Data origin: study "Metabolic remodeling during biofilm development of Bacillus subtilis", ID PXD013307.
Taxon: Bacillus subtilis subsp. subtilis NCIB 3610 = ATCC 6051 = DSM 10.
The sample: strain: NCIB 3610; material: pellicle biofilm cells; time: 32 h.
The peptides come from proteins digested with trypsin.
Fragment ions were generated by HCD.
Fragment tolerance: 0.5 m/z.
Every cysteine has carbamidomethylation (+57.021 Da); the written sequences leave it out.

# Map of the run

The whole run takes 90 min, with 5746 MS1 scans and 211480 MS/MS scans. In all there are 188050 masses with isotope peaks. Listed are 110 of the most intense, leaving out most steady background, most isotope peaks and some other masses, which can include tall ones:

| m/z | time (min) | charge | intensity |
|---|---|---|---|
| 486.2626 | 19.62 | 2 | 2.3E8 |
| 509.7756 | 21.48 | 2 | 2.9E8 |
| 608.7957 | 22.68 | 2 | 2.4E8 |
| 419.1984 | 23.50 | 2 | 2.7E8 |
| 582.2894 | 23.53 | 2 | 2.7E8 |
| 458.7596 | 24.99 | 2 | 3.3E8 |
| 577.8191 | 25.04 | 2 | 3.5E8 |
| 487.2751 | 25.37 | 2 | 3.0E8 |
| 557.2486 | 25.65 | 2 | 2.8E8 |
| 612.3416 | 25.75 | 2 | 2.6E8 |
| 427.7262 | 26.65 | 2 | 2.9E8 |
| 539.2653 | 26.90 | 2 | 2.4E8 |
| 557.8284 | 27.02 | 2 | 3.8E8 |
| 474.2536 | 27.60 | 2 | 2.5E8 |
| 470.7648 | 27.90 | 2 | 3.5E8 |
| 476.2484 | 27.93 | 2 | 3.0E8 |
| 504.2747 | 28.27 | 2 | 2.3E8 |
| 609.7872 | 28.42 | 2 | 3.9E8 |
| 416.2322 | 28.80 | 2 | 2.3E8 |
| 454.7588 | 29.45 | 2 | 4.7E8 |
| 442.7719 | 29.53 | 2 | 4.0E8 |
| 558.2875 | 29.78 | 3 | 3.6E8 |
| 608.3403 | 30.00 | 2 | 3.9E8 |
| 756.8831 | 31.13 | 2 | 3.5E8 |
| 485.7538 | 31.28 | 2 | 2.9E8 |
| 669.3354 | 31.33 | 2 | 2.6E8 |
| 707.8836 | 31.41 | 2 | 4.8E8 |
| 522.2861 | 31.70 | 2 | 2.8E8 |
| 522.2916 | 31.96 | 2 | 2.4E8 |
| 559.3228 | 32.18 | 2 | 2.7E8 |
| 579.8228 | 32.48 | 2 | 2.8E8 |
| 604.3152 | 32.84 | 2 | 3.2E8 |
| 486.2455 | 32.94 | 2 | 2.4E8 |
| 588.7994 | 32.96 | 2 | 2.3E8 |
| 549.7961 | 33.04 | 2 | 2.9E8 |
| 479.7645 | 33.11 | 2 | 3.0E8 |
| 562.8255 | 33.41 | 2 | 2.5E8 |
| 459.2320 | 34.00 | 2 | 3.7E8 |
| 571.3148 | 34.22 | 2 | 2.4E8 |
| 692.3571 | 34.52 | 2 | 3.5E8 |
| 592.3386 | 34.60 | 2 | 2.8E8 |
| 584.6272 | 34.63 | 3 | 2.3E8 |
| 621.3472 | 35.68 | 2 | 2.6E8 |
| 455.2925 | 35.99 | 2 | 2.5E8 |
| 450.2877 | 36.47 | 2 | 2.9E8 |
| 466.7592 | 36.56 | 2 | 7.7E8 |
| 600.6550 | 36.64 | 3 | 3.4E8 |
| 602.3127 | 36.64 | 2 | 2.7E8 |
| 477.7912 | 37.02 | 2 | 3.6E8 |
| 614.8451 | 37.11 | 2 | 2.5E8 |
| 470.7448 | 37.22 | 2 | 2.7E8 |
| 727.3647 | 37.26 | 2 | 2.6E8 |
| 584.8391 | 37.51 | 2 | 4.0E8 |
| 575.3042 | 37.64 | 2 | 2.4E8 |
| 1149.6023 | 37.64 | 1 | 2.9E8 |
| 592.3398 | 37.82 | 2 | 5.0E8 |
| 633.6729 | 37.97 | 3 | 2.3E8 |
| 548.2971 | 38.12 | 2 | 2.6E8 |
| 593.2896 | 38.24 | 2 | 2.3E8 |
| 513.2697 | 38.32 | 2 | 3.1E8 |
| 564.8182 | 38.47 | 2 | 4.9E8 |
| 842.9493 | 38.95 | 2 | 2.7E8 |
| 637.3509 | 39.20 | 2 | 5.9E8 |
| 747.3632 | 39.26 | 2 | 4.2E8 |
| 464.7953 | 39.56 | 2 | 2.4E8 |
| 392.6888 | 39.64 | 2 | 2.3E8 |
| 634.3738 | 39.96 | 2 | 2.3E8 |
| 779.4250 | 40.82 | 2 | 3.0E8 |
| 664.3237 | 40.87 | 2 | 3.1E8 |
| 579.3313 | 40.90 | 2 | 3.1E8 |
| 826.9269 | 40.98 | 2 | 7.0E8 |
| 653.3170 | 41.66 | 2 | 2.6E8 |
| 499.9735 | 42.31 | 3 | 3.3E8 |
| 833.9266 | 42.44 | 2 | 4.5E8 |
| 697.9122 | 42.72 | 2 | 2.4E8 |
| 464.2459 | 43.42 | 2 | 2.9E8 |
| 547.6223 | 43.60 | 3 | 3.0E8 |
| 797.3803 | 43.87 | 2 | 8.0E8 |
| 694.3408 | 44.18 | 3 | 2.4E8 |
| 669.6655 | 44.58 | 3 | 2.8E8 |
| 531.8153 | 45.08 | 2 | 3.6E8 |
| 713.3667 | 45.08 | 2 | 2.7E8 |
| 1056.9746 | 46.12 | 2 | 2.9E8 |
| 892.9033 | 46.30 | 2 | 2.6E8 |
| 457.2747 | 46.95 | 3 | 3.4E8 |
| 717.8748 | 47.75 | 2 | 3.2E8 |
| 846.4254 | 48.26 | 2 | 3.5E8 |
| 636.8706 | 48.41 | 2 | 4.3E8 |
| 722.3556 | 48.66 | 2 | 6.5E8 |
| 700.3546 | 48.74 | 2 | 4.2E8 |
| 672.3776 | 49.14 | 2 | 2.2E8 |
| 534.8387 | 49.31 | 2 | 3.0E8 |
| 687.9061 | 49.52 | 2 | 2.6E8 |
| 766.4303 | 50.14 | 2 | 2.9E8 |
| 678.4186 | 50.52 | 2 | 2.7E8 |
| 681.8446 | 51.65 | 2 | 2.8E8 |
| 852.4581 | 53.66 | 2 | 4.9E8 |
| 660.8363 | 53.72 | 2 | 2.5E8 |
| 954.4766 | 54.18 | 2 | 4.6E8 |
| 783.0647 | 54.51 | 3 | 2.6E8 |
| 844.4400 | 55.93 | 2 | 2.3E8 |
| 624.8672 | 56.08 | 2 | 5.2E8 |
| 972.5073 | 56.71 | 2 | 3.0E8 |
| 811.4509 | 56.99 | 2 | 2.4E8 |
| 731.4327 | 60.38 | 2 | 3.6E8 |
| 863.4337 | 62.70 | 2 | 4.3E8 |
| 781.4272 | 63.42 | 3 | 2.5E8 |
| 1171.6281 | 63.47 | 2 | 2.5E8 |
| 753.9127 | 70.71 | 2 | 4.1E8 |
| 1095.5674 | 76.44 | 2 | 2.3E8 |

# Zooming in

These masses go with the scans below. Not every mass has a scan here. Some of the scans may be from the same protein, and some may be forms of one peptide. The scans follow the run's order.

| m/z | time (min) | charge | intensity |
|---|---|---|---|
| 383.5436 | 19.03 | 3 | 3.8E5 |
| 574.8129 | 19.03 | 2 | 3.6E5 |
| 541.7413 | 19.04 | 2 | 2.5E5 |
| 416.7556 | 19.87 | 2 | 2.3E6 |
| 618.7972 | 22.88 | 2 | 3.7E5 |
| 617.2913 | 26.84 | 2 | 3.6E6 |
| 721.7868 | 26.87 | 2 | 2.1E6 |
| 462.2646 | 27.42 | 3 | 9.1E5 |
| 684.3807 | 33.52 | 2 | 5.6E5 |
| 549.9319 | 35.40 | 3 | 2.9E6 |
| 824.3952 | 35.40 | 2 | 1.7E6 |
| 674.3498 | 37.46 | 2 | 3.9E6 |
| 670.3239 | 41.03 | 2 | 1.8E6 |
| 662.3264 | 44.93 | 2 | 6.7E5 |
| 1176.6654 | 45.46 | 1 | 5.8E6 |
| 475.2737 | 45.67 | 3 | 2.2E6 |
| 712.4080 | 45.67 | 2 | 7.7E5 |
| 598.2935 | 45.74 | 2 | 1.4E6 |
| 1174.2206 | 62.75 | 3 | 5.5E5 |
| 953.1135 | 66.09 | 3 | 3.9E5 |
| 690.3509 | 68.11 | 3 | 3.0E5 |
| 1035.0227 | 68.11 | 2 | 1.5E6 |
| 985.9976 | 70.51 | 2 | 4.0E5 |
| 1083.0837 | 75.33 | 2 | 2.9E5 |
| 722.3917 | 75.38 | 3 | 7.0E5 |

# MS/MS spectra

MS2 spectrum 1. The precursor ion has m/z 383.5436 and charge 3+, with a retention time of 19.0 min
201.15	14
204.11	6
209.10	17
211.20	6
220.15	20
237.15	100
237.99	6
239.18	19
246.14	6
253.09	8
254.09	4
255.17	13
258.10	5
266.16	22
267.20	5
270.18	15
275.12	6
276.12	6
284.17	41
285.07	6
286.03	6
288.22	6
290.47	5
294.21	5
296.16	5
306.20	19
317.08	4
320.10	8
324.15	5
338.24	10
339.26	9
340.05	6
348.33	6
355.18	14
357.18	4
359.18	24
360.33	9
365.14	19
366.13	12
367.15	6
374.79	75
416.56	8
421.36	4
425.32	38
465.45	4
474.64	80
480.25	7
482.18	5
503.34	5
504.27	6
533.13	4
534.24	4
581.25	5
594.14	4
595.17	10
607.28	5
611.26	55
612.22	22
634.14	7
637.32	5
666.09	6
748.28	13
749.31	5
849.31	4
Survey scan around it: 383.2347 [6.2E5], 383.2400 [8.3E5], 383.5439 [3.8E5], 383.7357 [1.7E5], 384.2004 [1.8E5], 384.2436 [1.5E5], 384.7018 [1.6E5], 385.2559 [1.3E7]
Sequence: SLVTHHDALR
Confidence in the match: 0.99
Source protein: Plipastatin synthase subunit B (ppsB, P39846)
Marked peaks: y8^2+ at 474.64, y6^2+ at 374.79, y5 at 611.26, y7^3+ at 284.17, y7^2+ at 425.32, y3 at 359.18, y5 iso1 at 612.22, y5^2+ at 306.20, b2 at 201.15, y6 at 748.28, b6^2+ at 338.24, y2 at 288.22, y6 iso1 at 749.31, y7 at 849.31

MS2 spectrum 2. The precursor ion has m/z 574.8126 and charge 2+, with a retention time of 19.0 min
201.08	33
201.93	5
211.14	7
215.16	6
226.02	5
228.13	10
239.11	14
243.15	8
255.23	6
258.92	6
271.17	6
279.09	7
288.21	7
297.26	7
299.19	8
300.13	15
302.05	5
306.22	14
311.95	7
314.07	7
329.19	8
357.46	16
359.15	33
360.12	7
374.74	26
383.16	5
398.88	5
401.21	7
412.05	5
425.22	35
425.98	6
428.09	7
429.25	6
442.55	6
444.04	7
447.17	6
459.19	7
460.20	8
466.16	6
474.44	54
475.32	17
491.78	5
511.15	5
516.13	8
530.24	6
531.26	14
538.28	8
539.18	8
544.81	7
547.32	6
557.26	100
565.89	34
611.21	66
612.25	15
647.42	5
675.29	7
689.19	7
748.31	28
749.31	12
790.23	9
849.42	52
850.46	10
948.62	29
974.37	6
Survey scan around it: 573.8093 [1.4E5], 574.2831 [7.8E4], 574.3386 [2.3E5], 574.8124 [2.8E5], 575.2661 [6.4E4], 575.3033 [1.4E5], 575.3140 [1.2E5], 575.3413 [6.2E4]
Same neutral mass as scan 1, at another charge and at about the same time. Recurring here: scan 1's y2, y3, y5, y5^2+, y6, y6^2+, y7 and y7^2+.
Sequence: SLVTHHDALR
Confidence in the match: 0.99
Source protein: Plipastatin synthase subunit B (ppsB, P39846)
Marked peaks: y5 at 611.21, y7 at 849.42, y7^2+ at 425.22, p-H2O^2+ at 565.89, b2 at 201.08, y3 at 359.15, y8 at 948.62, y6 at 748.31, y6^2+ at 374.74, y5 iso1 at 612.25, b3 at 300.13, y5^2+ at 306.22, y9^2+ at 531.26, y6 iso1 at 749.31, y7 iso1 at 850.46, b7 at 790.23, b5 at 538.28, y3 iso1 at 360.12, y2 at 288.21, b6 at 675.29, b4 at 401.21, b9 at 974.37, y2-NH3 at 271.17, b4-H2O at 383.16

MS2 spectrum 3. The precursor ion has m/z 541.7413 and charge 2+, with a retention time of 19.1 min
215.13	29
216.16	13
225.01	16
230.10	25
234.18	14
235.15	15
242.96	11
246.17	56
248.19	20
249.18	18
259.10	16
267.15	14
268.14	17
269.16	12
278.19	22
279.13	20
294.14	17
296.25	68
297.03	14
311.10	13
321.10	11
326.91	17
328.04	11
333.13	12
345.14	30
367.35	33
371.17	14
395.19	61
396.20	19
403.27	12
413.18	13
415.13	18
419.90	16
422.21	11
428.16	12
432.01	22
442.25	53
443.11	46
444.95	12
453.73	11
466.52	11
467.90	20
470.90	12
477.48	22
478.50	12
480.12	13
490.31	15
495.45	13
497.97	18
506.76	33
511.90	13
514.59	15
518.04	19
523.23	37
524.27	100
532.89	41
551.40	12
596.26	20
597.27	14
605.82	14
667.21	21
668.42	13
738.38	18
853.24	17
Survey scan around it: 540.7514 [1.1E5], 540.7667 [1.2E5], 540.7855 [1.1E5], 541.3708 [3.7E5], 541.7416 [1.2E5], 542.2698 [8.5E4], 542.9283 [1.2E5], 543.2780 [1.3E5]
Sequence: DNDAASNTFK
Confidence in the match: 0.99
Source protein: Plipastatin synthase subunit B (ppsB, P39846)
Marked peaks: y3 at 395.19, p-H2O^2+ at 532.89, b3 at 345.14, b2 at 230.10, y6 at 667.21, y5 at 596.26, y3 iso1 at 396.20, y7 at 738.38, y2 at 294.14, y8 at 853.24, b3-H2O at 326.91

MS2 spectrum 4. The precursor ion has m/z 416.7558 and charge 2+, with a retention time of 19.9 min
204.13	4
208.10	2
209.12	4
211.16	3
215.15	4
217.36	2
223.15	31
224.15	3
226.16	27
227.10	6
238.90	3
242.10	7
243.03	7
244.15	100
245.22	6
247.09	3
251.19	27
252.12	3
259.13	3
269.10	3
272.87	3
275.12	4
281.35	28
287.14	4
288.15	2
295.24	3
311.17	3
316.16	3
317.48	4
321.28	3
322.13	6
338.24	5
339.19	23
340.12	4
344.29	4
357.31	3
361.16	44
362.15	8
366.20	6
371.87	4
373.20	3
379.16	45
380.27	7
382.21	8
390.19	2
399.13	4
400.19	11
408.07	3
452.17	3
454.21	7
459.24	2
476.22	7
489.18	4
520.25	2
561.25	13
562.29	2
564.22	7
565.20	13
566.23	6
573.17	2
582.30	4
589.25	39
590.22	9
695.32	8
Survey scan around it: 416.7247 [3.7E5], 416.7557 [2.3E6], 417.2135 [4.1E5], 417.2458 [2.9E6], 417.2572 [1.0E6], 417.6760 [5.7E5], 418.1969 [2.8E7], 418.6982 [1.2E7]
Sequence: HIQPIPK
Confidence in the match: 0.99
Source protein: Plipastatin synthase subunit B (ppsB, P39846)
Marked peaks: y2 at 244.15, b3 at 379.16, b3-H2O at 361.16, b5 at 589.25, a2 at 223.15, y2-H2O at 226.16, b2 at 251.19, y3-H2O at 339.19, y5-NH3 at 565.20, a5 at 561.25, b5 iso1 at 590.22, y6 at 695.32, b4 at 476.22, b3 iso1 at 380.27, y4 at 454.21, y5-NH3 iso1 at 566.23, y5 at 582.30, y3 at 357.31, b4-NH3 at 459.24

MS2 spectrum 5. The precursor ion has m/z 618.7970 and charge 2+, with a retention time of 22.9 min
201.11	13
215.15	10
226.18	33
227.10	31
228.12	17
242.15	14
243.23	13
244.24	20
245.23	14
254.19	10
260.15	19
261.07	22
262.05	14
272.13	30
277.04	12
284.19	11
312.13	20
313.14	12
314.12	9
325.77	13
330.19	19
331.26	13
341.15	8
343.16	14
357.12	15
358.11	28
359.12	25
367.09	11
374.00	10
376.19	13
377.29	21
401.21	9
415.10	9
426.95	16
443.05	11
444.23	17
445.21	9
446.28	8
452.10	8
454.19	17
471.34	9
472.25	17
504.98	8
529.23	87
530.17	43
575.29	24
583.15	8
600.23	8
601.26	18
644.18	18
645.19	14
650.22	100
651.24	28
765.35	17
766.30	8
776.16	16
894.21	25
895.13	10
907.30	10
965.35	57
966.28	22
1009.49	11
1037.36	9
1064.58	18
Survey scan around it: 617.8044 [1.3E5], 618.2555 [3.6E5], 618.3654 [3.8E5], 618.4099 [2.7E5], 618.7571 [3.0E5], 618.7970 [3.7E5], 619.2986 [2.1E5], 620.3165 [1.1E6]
Sequence: QAYTADDISPR
Confidence in the match: 0.95
Source protein: Plipastatin synthase subunit B (ppsB, P39846)
Marked peaks: b6 at 650.22, b9 at 965.35, y2 at 272.13, b6 iso1 at 651.24, y3 at 359.12, b9 iso1 at 966.28, y4 at 472.25, b7 at 765.35, y4-H2O at 454.19, y9 at 1037.36, y3-H2O at 341.15, b7 iso1 at 766.30

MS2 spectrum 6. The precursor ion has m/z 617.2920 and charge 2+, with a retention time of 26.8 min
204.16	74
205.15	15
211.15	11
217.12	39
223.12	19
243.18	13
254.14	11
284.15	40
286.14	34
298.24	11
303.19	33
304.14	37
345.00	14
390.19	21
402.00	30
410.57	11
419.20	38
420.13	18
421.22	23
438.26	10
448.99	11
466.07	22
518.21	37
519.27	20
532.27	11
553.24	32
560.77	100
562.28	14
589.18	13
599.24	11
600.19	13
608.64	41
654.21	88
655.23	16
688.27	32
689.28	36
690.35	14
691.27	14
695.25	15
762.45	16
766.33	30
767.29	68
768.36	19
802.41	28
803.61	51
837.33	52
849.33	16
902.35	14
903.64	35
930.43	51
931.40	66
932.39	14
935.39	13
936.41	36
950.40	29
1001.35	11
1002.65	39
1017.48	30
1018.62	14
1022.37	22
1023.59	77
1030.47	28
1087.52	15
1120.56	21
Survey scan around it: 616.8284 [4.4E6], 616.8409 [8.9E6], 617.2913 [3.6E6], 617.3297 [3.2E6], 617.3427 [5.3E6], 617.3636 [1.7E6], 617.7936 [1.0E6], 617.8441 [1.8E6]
Sequence: TDSYLTYSQR
Confidence in the match: 0.99
Source protein: Plipastatin synthase subunit B (ppsB, P39846)
Marked peaks: y5 at 654.21, y6 at 767.29, b8 at 931.40, y7 at 930.43, p-H2O^2+ at 608.64, b2 at 217.12, b3 at 304.14, b3-H2O at 286.14, y2 at 303.19, y4 at 553.24, y8 at 1017.48, y3 at 390.19, y6 iso1 at 768.36, y5 iso1 at 655.23, y8 iso1 at 1018.62, b8 iso1 at 932.39, b5-H2O at 562.28

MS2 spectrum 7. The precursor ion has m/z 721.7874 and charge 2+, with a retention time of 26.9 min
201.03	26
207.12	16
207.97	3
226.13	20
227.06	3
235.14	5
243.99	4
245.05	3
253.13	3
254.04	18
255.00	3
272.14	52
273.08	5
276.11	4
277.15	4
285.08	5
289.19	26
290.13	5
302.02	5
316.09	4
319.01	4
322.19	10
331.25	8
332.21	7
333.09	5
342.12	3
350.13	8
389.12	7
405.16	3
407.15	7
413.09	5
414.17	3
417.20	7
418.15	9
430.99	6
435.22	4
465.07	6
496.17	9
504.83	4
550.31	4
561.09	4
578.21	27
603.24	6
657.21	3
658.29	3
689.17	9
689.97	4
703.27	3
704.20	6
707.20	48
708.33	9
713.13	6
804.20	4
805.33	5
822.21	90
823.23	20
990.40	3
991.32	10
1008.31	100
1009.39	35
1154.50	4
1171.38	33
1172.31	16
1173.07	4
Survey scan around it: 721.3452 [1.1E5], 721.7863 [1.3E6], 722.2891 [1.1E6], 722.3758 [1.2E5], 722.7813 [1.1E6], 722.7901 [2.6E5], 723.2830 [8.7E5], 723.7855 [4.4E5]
Sequence: EAAYWDECENR
Confidence in the match: 0.99
Source protein: Plipastatin synthase subunit B (ppsB, P39846)
Marked peaks: y7 at 1008.31, y6 at 822.21, b3 at 272.14, y5 at 707.20, y7 iso1 at 1009.39, y8 at 1171.38, y4 at 578.21, y2 at 289.19, b2 at 201.03, y6 iso1 at 823.23, b3-H2O at 254.04, y8 iso1 at 1172.31, y7-NH3 at 991.32, y7-H2O^2+ or y7-NH3^2+ at 496.17, y5-H2O at 689.17, y3 at 418.15, y5 iso1 at 708.33, a4 at 407.15, b4-H2O at 417.20, b5-H2O at 603.24, y6-NH3 at 805.33, a3 at 243.99, y5-H2O iso1 at 689.97, y4-NH3 at 561.09, b4 at 435.22, y6-H2O at 804.20, y10^2+ at 657.21, y7-H2O at 990.40

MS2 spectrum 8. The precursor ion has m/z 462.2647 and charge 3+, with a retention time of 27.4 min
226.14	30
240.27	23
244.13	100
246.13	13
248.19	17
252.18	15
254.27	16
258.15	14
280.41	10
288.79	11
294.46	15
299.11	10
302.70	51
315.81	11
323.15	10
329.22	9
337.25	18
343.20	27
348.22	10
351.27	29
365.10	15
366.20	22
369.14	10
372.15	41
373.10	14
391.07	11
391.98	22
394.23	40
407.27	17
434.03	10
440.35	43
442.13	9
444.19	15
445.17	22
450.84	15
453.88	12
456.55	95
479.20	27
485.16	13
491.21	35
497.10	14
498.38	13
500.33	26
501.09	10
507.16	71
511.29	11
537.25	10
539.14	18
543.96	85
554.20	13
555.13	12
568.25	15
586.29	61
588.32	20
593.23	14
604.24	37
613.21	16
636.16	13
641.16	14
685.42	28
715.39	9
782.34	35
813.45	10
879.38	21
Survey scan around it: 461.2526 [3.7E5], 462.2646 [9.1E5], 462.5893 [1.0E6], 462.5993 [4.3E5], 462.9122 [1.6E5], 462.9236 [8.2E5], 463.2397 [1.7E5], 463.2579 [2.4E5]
Sequence: QAVSGESIKLPQK
Confidence in the match: 0.99
Source protein: Plipastatin synthase subunit B (ppsB, P39846)
Marked peaks: p-H2O^3+ at 456.55, y10^2+ at 543.96, b10^2+ at 507.16, y3 at 372.15, y9^2+ at 500.33, y7^2+ at 407.27, y5 at 613.21, b9^2+ at 450.84, y3 iso1 at 373.10, y4 at 485.16, y7 at 813.45, b3 at 299.11, b4-NH3 at 369.14

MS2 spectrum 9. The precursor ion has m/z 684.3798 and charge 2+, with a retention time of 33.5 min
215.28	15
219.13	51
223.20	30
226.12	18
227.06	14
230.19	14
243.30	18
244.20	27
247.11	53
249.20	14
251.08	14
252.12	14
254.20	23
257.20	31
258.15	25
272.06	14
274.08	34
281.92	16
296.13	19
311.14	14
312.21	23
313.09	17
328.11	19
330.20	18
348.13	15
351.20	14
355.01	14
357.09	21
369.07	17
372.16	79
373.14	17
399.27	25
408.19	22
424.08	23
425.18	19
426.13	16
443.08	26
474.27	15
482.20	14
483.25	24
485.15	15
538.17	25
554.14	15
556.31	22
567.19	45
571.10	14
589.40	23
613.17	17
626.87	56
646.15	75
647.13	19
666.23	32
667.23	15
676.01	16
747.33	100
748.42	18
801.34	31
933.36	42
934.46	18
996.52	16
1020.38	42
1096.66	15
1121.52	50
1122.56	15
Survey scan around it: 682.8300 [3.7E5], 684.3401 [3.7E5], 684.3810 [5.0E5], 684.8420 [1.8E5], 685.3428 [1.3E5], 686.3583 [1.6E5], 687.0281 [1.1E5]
Relative to scan 8, this peptide measures about 17.03 Da lighter. Recurring here: that scan's y3, y4 and y5.
Sequence: (pyro)-QAVSGESIKLPQK
Confidence in the match: 0.90
Source protein: Plipastatin synthase subunit B (ppsB, P39846)
Marked peaks: y3 at 372.16, y2-H2O at 257.20, b6-NH3 at 538.17, a3 at 254.20, b5-H2O at 408.19, b4 at 369.07, y5 at 613.17, y3 iso1 at 373.14, b10 at 996.52, y4 at 485.15, b4-H2O at 351.20

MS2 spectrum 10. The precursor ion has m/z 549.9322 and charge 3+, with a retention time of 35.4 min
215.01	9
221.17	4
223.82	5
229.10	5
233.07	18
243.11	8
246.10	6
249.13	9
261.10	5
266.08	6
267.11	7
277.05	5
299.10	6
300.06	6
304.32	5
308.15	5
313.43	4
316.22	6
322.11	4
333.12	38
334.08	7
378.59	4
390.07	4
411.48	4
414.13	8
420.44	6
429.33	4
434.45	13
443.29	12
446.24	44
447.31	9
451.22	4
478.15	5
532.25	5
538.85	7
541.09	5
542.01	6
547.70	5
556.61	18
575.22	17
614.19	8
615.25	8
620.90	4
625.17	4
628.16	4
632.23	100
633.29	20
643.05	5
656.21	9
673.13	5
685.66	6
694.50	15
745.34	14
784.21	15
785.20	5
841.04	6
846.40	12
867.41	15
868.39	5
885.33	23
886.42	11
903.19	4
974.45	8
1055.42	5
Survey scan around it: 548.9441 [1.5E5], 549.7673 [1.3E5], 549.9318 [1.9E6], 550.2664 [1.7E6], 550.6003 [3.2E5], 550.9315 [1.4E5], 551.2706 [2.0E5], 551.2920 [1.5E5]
Sequence: EMFEHQTLGELSAR
Confidence in the match: 0.99
Source protein: Plipastatin synthase subunit B (ppsB, P39846)
Marked peaks: y6 at 632.23, y4 at 446.24, y3 at 333.12, b7-H2O at 885.33, y6 iso1 at 633.29, y10^2+ at 556.61, a2 at 233.07, y5 at 575.22, y12^2+ at 694.50, b6-H2O at 784.21, y7 at 745.34, b7-H2O^2+ at 443.29, y8 at 846.40, b7-H2O iso1 at 886.42, b5-H2O at 656.21, y4 iso1 at 447.31, y11^3+ at 414.13, y9 at 974.45, b2-H2O at 243.11, y2 at 246.10, b2 at 261.10, b9-H2O at 1055.42, y2-NH3 at 229.10, y11^2+ at 620.90, b3-H2O at 390.07

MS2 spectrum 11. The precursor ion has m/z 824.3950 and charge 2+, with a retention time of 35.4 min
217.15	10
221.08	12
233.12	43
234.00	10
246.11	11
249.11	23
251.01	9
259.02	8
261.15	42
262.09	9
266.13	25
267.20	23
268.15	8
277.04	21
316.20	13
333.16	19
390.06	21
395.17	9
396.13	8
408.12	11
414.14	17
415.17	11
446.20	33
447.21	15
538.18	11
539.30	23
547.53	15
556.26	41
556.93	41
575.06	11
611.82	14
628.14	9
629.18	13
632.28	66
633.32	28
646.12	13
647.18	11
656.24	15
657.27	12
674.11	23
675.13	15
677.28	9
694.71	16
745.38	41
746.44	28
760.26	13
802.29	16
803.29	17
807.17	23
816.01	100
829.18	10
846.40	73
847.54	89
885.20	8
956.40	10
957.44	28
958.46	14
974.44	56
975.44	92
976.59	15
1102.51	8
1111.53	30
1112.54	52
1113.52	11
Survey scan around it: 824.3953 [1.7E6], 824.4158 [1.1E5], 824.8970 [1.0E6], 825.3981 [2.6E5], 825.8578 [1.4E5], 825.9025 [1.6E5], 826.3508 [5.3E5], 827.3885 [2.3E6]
The same neutral mass as scan 10, in a different charge state and at about the same time. Shared peaks include that scan's y2, y3, y4, y6, y7, y8, y9 and y10^2+.
Sequence: EMFEHQTLGELSAR
Confidence in the match: 0.99
Source protein: Plipastatin synthase subunit B (ppsB, P39846)
Marked peaks: y8 at 846.40, y6 at 632.28, y9 at 974.44, a2 at 233.12, b2 at 261.15, y10^2+ at 556.26, y7 at 745.38, y4 at 446.20, y10 at 1111.53, y6 iso1 at 633.32, y9-NH3 at 957.44, b5 at 674.11, b3-H2O at 390.06, y3 at 333.16, b6 at 802.29, b5-H2O at 656.24, y9-NH3 iso1 at 958.46, a5 at 646.12, b3 at 408.12, y2 at 246.11, b7-H2O at 885.20

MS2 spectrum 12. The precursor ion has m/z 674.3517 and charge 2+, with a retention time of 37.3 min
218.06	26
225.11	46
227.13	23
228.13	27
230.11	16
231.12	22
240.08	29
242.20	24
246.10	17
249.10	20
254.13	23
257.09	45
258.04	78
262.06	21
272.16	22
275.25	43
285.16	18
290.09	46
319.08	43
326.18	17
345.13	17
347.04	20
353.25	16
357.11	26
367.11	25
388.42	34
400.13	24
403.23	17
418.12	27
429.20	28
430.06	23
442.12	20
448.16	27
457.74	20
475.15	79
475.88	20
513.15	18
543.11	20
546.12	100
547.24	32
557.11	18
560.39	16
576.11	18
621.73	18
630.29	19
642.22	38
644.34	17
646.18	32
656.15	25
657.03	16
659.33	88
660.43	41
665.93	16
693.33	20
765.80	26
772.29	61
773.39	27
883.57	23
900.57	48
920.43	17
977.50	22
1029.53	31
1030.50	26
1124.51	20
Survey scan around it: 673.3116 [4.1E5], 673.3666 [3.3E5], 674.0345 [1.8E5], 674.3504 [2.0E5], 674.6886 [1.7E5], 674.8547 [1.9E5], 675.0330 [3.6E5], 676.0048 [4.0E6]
Sequence: TGCEQLLASIQK
Confidence in the match: 0.99
Source protein: Low molecular weight protein-tyrosine-phosphatase YfkJ (yfkJ, O35016)
Marked peaks: y5 at 546.12, y6 at 659.33, y4 at 475.15, y7 at 772.29, y8 at 900.57, y2-H2O at 257.09, y2 at 275.25, b3 at 319.08, y6 iso1 at 660.43, y3 at 388.42, y5 iso1 at 547.24, y9 at 1029.53, b4 at 448.16, y7 iso1 at 773.39, b5 at 576.11

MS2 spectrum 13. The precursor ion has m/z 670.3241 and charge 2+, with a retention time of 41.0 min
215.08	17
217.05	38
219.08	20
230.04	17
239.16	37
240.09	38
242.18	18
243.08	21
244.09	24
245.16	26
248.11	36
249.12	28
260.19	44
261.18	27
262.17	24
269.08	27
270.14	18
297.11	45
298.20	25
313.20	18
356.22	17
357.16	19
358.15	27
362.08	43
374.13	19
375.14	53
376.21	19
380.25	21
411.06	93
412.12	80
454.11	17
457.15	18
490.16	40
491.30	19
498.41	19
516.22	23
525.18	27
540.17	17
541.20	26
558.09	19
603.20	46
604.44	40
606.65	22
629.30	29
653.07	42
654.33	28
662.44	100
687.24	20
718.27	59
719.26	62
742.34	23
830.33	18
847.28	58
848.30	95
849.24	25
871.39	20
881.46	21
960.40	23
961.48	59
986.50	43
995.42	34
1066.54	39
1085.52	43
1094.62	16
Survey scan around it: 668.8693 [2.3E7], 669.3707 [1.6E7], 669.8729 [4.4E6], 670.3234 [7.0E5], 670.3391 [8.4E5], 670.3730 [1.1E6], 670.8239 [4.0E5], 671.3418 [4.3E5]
Sequence: ESYLEDIDISR
Confidence in the match: 0.99
Source protein: Plipastatin synthase subunit B (ppsB, P39846)
Marked peaks: y6 at 718.27, y7 at 847.28, y3 at 375.14, y5 at 603.20, b3-H2O at 362.08, y4 at 490.16, b2 at 217.05, y3-NH3 at 358.15, y2-H2O at 244.09, y8 at 960.40, y3 iso1 at 376.21, y3-H2O at 357.16, y7-NH3 at 830.33

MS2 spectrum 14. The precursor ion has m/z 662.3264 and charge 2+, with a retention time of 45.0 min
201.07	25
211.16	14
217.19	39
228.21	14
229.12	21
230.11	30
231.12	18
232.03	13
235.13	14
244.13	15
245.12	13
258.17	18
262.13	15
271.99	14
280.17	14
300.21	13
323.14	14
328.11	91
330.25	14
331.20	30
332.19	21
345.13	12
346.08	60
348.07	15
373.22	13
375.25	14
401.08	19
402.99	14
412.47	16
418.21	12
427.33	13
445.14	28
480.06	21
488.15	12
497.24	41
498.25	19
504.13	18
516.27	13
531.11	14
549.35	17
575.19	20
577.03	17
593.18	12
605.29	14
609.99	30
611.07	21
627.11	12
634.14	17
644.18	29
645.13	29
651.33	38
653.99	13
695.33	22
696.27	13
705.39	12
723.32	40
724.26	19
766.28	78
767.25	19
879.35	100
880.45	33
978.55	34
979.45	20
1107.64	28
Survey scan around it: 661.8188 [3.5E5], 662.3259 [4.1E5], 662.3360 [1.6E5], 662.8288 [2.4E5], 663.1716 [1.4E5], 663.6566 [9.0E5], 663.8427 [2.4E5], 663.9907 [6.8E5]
Sequence: DTEVIDFELSR
Confidence in the match: 0.99
Source protein: Plipastatin synthase subunit B (ppsB, P39846)
Marked peaks: y7 at 879.35, b3-H2O at 328.11, y6 at 766.28, b3 at 346.08, b2 at 217.19, y5 at 651.33, y8 at 978.55, y7 iso1 at 880.45, b4 at 445.14, y9 at 1107.64, y8 iso1 at 979.45, y6 iso1 at 767.25, y4 at 504.13, y2 at 262.13, y2-H2O at 244.13, y3 at 375.25

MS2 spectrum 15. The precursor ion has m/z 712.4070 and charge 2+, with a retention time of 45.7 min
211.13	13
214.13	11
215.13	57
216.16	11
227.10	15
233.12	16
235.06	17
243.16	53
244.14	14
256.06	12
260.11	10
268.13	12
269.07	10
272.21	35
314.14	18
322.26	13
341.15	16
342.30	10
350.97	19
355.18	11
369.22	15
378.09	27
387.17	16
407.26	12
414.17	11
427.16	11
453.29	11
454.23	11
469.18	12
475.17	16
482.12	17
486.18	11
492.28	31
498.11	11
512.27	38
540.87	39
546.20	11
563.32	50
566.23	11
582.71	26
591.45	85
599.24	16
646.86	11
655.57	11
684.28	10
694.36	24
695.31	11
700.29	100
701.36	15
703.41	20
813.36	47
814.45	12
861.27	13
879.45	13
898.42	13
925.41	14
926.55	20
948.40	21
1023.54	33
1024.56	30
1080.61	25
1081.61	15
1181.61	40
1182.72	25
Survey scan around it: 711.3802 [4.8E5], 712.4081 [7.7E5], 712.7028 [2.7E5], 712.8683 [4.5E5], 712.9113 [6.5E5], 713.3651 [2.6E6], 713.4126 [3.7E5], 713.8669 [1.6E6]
Sequence: LETGPLLHAGLFR
Confidence in the match: 0.99
Source protein: Plipastatin synthase subunit B (ppsB, P39846)
Marked peaks: y6 at 700.29, y11^2+ at 591.45, a2 at 215.13, b2 at 243.16, y5 at 563.32, y7 at 813.36, y11 at 1181.61, y10^2+ at 540.87, y9^2+ at 512.27, y9 at 1023.54, y4 at 492.28, y10 at 1080.61, y11 iso1 at 1182.72, y8 at 926.55, p-H2O^2+ at 703.41, y6 iso1 at 701.36, y10 iso1 at 1081.61, y2 at 322.26, y7^2+ at 407.26, y7 iso1 at 814.45, b5 at 498.11

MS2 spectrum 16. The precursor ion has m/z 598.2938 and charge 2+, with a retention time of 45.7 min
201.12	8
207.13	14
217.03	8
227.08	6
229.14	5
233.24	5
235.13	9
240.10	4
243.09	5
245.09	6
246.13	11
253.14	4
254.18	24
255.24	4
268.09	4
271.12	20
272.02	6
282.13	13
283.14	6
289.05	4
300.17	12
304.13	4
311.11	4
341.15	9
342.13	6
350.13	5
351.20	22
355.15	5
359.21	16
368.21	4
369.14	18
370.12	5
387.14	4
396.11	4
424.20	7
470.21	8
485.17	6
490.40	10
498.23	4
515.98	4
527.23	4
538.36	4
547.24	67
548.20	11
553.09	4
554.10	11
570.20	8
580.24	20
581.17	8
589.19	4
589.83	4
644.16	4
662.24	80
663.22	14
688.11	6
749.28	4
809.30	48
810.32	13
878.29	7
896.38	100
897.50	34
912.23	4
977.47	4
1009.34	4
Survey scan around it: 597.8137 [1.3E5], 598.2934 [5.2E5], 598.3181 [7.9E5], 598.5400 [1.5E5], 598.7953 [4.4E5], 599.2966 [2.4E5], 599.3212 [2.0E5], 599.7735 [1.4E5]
Sequence: EGISFDGMLAR
Confidence in the match: 0.99
Source protein: Low molecular weight protein-tyrosine-phosphatase YfkJ (yfkJ, O35016)
Marked peaks: y8 at 896.38, y6 at 662.24, y5 at 547.24, y7 at 809.30, y8 iso1 at 897.50, b4-H2O at 369.14, y3 at 359.21, y6 iso1 at 663.22, y7 iso1 at 810.32, b3-H2O at 282.13, b3 at 300.17, y5 iso1 at 548.20, y2 at 246.13, y4 at 490.40, y3-H2O at 341.15, y8-H2O at 878.29, y2-NH3 at 229.14, b4 at 387.14

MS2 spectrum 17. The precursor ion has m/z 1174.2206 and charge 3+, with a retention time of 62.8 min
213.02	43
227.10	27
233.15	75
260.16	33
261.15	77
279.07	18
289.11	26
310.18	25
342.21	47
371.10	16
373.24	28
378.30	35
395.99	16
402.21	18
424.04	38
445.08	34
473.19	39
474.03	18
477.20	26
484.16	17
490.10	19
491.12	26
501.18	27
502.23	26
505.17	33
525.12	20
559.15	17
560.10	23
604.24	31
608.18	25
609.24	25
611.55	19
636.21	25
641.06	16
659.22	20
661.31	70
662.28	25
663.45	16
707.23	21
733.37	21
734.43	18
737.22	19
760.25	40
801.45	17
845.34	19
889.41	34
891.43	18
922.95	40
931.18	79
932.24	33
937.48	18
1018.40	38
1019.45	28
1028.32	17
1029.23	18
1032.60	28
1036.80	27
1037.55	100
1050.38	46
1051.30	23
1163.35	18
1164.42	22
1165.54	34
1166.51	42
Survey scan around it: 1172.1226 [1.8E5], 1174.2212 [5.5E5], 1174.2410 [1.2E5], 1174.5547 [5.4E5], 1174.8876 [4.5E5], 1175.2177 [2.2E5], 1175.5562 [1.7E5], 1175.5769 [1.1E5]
Sequence: LLDYVEDSDLADVPDPYYTGNFEEVCQLIK
Confidence in the match: 0.99
Source protein: Low molecular weight protein-tyrosine-phosphatase YfkJ (yfkJ, O35016)
Marked peaks: y15^2+ at 931.18, y5 at 661.31, b3 at 342.21, b9 at 1050.38, y6 at 760.25, y8 at 1018.40, y9 at 1165.54, y7 at 889.41, y2 at 260.16, b4 at 505.17, b5 at 604.24, y8 iso1 at 1019.45, y3 at 373.24, y17^2+ at 1036.80, b2 at 227.10, y4 at 501.18, a4 at 477.20, y5 iso1 at 662.28, b9 iso1 at 1051.30, b6 at 733.37, b10 at 1163.35

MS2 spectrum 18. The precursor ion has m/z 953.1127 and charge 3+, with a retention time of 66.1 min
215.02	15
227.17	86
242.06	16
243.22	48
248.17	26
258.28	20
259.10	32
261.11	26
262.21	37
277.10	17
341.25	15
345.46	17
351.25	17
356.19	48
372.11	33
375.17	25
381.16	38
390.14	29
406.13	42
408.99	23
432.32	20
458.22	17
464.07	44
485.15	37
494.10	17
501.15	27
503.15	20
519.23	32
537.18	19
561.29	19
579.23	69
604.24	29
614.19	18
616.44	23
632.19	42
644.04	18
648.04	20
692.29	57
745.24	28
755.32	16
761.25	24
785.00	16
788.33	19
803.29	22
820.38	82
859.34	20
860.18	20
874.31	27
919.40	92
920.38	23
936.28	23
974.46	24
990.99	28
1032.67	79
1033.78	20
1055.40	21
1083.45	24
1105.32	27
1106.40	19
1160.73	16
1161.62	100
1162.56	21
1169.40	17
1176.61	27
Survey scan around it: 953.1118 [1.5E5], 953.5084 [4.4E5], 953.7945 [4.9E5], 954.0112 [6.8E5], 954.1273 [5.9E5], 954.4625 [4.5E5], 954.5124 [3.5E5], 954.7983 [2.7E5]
Sequence: QVSEQDLDDFDYIIAMDAENIGSLR
Confidence in the match: 0.90
Source protein: Low molecular weight protein-tyrosine-phosphatase YfkJ (yfkJ, O35016)
Marked peaks: b17-H2O^2+ at 990.99, y11 at 1176.61, y3 at 375.17, y9 at 974.46, y4 at 432.32, y8 at 859.34, y7 at 788.33, b13^2+ at 785.00

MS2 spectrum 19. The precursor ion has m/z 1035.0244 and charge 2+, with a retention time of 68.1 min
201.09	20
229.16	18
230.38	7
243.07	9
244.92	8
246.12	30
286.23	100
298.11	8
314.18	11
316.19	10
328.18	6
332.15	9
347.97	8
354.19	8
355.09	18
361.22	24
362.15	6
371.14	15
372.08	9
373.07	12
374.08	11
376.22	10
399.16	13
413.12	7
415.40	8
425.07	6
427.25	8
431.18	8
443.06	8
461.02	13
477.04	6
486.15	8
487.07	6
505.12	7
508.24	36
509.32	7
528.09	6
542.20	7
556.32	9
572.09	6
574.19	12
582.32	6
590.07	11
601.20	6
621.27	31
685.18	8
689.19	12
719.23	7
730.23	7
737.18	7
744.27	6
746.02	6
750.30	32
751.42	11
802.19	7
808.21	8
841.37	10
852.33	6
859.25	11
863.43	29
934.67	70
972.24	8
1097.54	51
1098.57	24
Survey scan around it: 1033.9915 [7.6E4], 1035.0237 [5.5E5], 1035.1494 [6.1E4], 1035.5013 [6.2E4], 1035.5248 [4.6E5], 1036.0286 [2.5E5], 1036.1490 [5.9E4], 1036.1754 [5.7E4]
Sequence: GIDLSDEELYALELFDVK
Confidence in the match: 0.99
Source protein: Plipastatin synthase subunit B (ppsB, P39846)
Marked peaks: b3 at 286.23, y8 at 934.67, y9 at 1097.54, y4 at 508.24, y6 at 750.30, y5 at 621.27, y2 at 246.12, y7 at 863.43, y3 at 361.22, y9 iso1 at 1098.57, y2-NH3 at 229.16, a4 at 371.14, b4 at 399.16, y6 iso1 at 751.42, b8 at 859.25, b8-H2O at 841.37, b5 at 486.15, b7 at 730.23, y4 iso1 at 509.32, b6 at 601.20, y3 iso1 at 362.15

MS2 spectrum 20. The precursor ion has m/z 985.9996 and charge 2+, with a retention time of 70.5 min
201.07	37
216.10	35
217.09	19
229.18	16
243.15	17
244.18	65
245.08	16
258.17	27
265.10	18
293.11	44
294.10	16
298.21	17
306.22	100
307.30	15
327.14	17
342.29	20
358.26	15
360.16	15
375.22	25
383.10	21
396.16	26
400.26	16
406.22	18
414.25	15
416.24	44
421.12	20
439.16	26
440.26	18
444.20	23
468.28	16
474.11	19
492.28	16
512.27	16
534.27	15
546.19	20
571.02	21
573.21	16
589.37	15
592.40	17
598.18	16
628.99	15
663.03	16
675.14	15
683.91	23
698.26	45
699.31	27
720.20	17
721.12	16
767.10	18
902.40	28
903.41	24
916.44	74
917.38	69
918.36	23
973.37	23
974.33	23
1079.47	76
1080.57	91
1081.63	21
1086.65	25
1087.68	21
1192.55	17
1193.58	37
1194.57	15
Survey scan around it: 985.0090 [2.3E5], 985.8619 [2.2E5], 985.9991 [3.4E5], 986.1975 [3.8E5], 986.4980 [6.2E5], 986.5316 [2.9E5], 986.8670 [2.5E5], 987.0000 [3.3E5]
Sequence: TVGWFTSIYPVWLDMR
Confidence in the match: 0.99
Source protein: Plipastatin synthase subunit B (ppsB, P39846)
Marked peaks: y2 at 306.22, y8 at 1079.47, y7 at 916.44, a4 at 416.24, b2 at 201.07, b3 at 258.17, b4 at 444.20, y3 at 421.12, y5 at 720.20, y9 at 1192.55, b5-H2O at 573.21, y4 at 534.27

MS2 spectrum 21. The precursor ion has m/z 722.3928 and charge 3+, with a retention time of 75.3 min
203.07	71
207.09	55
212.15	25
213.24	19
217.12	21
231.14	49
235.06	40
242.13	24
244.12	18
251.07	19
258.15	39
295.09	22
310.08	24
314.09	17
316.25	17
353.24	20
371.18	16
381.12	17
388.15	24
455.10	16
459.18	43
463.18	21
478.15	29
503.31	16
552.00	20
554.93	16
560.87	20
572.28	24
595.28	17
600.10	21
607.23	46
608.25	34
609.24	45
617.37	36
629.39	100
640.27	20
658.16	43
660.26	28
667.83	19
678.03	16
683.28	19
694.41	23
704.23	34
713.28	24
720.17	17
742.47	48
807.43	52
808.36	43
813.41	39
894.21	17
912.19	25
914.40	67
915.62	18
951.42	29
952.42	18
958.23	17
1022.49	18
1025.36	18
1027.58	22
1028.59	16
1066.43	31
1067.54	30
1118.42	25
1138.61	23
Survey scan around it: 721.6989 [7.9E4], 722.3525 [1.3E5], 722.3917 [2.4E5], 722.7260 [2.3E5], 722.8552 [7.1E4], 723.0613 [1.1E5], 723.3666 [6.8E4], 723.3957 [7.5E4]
Sequence: AYSTEMNDILLTALGLALQK
Confidence in the match: 0.99
Source protein: Plipastatin synthase subunit B (ppsB, P39846)
Marked peaks: y6 at 629.39, y9 at 914.40, a2 at 207.09, y15^2+ at 807.43, y7 at 742.47, y4 at 459.18, b2 at 235.06, y8 at 813.41, b11-H2O^2+ at 617.37, b8 at 912.19, y3 at 388.15, y5 at 572.28, b10 at 1138.61, y10 at 1027.58, b5 at 552.00, b10-H2O^2+ at 560.87, b12-H2O^2+ at 667.83, b6 at 683.28, b9 at 1025.36, b8-H2O at 894.21, y10 iso1 at 1028.59, y3-NH3 at 371.18

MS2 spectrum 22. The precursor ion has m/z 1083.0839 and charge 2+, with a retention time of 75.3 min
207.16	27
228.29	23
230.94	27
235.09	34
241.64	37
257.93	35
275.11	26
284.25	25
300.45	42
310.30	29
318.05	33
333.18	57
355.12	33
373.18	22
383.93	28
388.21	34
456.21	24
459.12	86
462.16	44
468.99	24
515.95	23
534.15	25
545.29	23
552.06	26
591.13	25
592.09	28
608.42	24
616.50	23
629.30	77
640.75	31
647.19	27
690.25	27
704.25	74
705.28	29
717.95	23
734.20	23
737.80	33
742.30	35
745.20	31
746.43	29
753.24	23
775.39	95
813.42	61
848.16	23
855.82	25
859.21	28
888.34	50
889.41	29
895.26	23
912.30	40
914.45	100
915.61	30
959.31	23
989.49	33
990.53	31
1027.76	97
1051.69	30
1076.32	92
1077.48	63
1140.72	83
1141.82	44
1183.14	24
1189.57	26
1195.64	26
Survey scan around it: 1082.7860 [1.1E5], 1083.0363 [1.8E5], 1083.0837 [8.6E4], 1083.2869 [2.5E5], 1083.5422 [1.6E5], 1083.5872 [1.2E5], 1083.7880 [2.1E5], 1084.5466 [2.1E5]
Same neutral mass as scan 21, in a different charge state and at about the same time. Recurring here: scan 21's b5, b8, y3, y4, y6, y8, y9 and y10.
Sequence: AYSTEMNDILLTALGLALQK
Confidence in the match: 0.99
Source protein: Plipastatin synthase subunit B (ppsB, P39846)
Marked peaks: y9 at 914.45, y10 at 1027.76, y4 at 459.12, y11 at 1140.72, y6 at 629.30, y8 at 813.42, y11 iso1 at 1141.82, b8 at 912.30, y7 or y14^2+ at 742.30, b2 at 235.09, y3 at 388.21, y9 iso1 at 915.61, a2 at 207.16, y2 at 275.11, b5 at 552.06, b5-H2O at 534.15, b8-NH3 at 895.26

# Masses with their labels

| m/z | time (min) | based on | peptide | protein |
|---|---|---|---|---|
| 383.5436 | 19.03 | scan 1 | SLVTHHDALR | ppsB |
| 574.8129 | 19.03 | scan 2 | SLVTHHDALR | ppsB |
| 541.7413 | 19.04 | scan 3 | DNDAASNTFK | ppsB |
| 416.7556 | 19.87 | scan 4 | HIQPIPK | ppsB |
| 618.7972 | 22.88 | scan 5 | QAYTADDISPR | ppsB |
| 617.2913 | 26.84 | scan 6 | TDSYLTYSQR | ppsB |
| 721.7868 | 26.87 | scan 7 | EAAYWDECENR | ppsB |
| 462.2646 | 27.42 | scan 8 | QAVSGESIKLPQK | ppsB |
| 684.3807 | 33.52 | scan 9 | (pyro)-QAVSGESIKLPQK | ppsB |
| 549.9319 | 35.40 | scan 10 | EMFEHQTLGELSAR | ppsB |
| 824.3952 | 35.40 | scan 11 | EMFEHQTLGELSAR | ppsB |
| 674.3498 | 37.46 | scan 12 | TGCEQLLASIQK | yfkJ |
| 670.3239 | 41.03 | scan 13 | ESYLEDIDISR | ppsB |
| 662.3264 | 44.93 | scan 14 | DTEVIDFELSR | ppsB |
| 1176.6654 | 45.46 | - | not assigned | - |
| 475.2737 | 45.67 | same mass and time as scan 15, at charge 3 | LETGPLLHAGLFR | ppsB |
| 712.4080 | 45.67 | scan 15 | LETGPLLHAGLFR | ppsB |
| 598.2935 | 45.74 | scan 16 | EGISFDGMLAR | yfkJ |
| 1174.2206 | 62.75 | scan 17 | LLDYVEDSDLADVPDPYYTGNFEEVCQLIK | yfkJ |
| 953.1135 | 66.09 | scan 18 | QVSEQDLDDFDYIIAMDAENIGSLR | yfkJ |
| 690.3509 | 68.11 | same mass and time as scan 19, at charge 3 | GIDLSDEELYALELFDVK | ppsB |
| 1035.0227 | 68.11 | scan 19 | GIDLSDEELYALELFDVK | ppsB |
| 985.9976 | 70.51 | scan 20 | TVGWFTSIYPVWLDMR | ppsB |
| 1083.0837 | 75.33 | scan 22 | AYSTEMNDILLTALGLALQK | ppsB |
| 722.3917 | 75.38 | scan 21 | AYSTEMNDILLTALGLALQK | ppsB |

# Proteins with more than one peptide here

- Scans 1, 2, 3, 4, 5, 6, 7, 8, 9, 10, 11, 13, 14, 15, 19, 20, 21 and 22: 14 peptides of Plipastatin synthase subunit B (ppsB, P39846). These scans cover residues 1998-2008, 2062-2075, 2134-2143, 2159-2176, 2199-2211, 2245-2267, 2280-2318, 2331-2350 and 2367-2393 of its 2560 residues.
- Scans 12, 16, 17 and 18: 4 peptides of Low molecular weight protein-tyrosine-phosphatase YfkJ (yfkJ, O35016). These scans cover residues 62-97 and 111-152 of its 156 residues.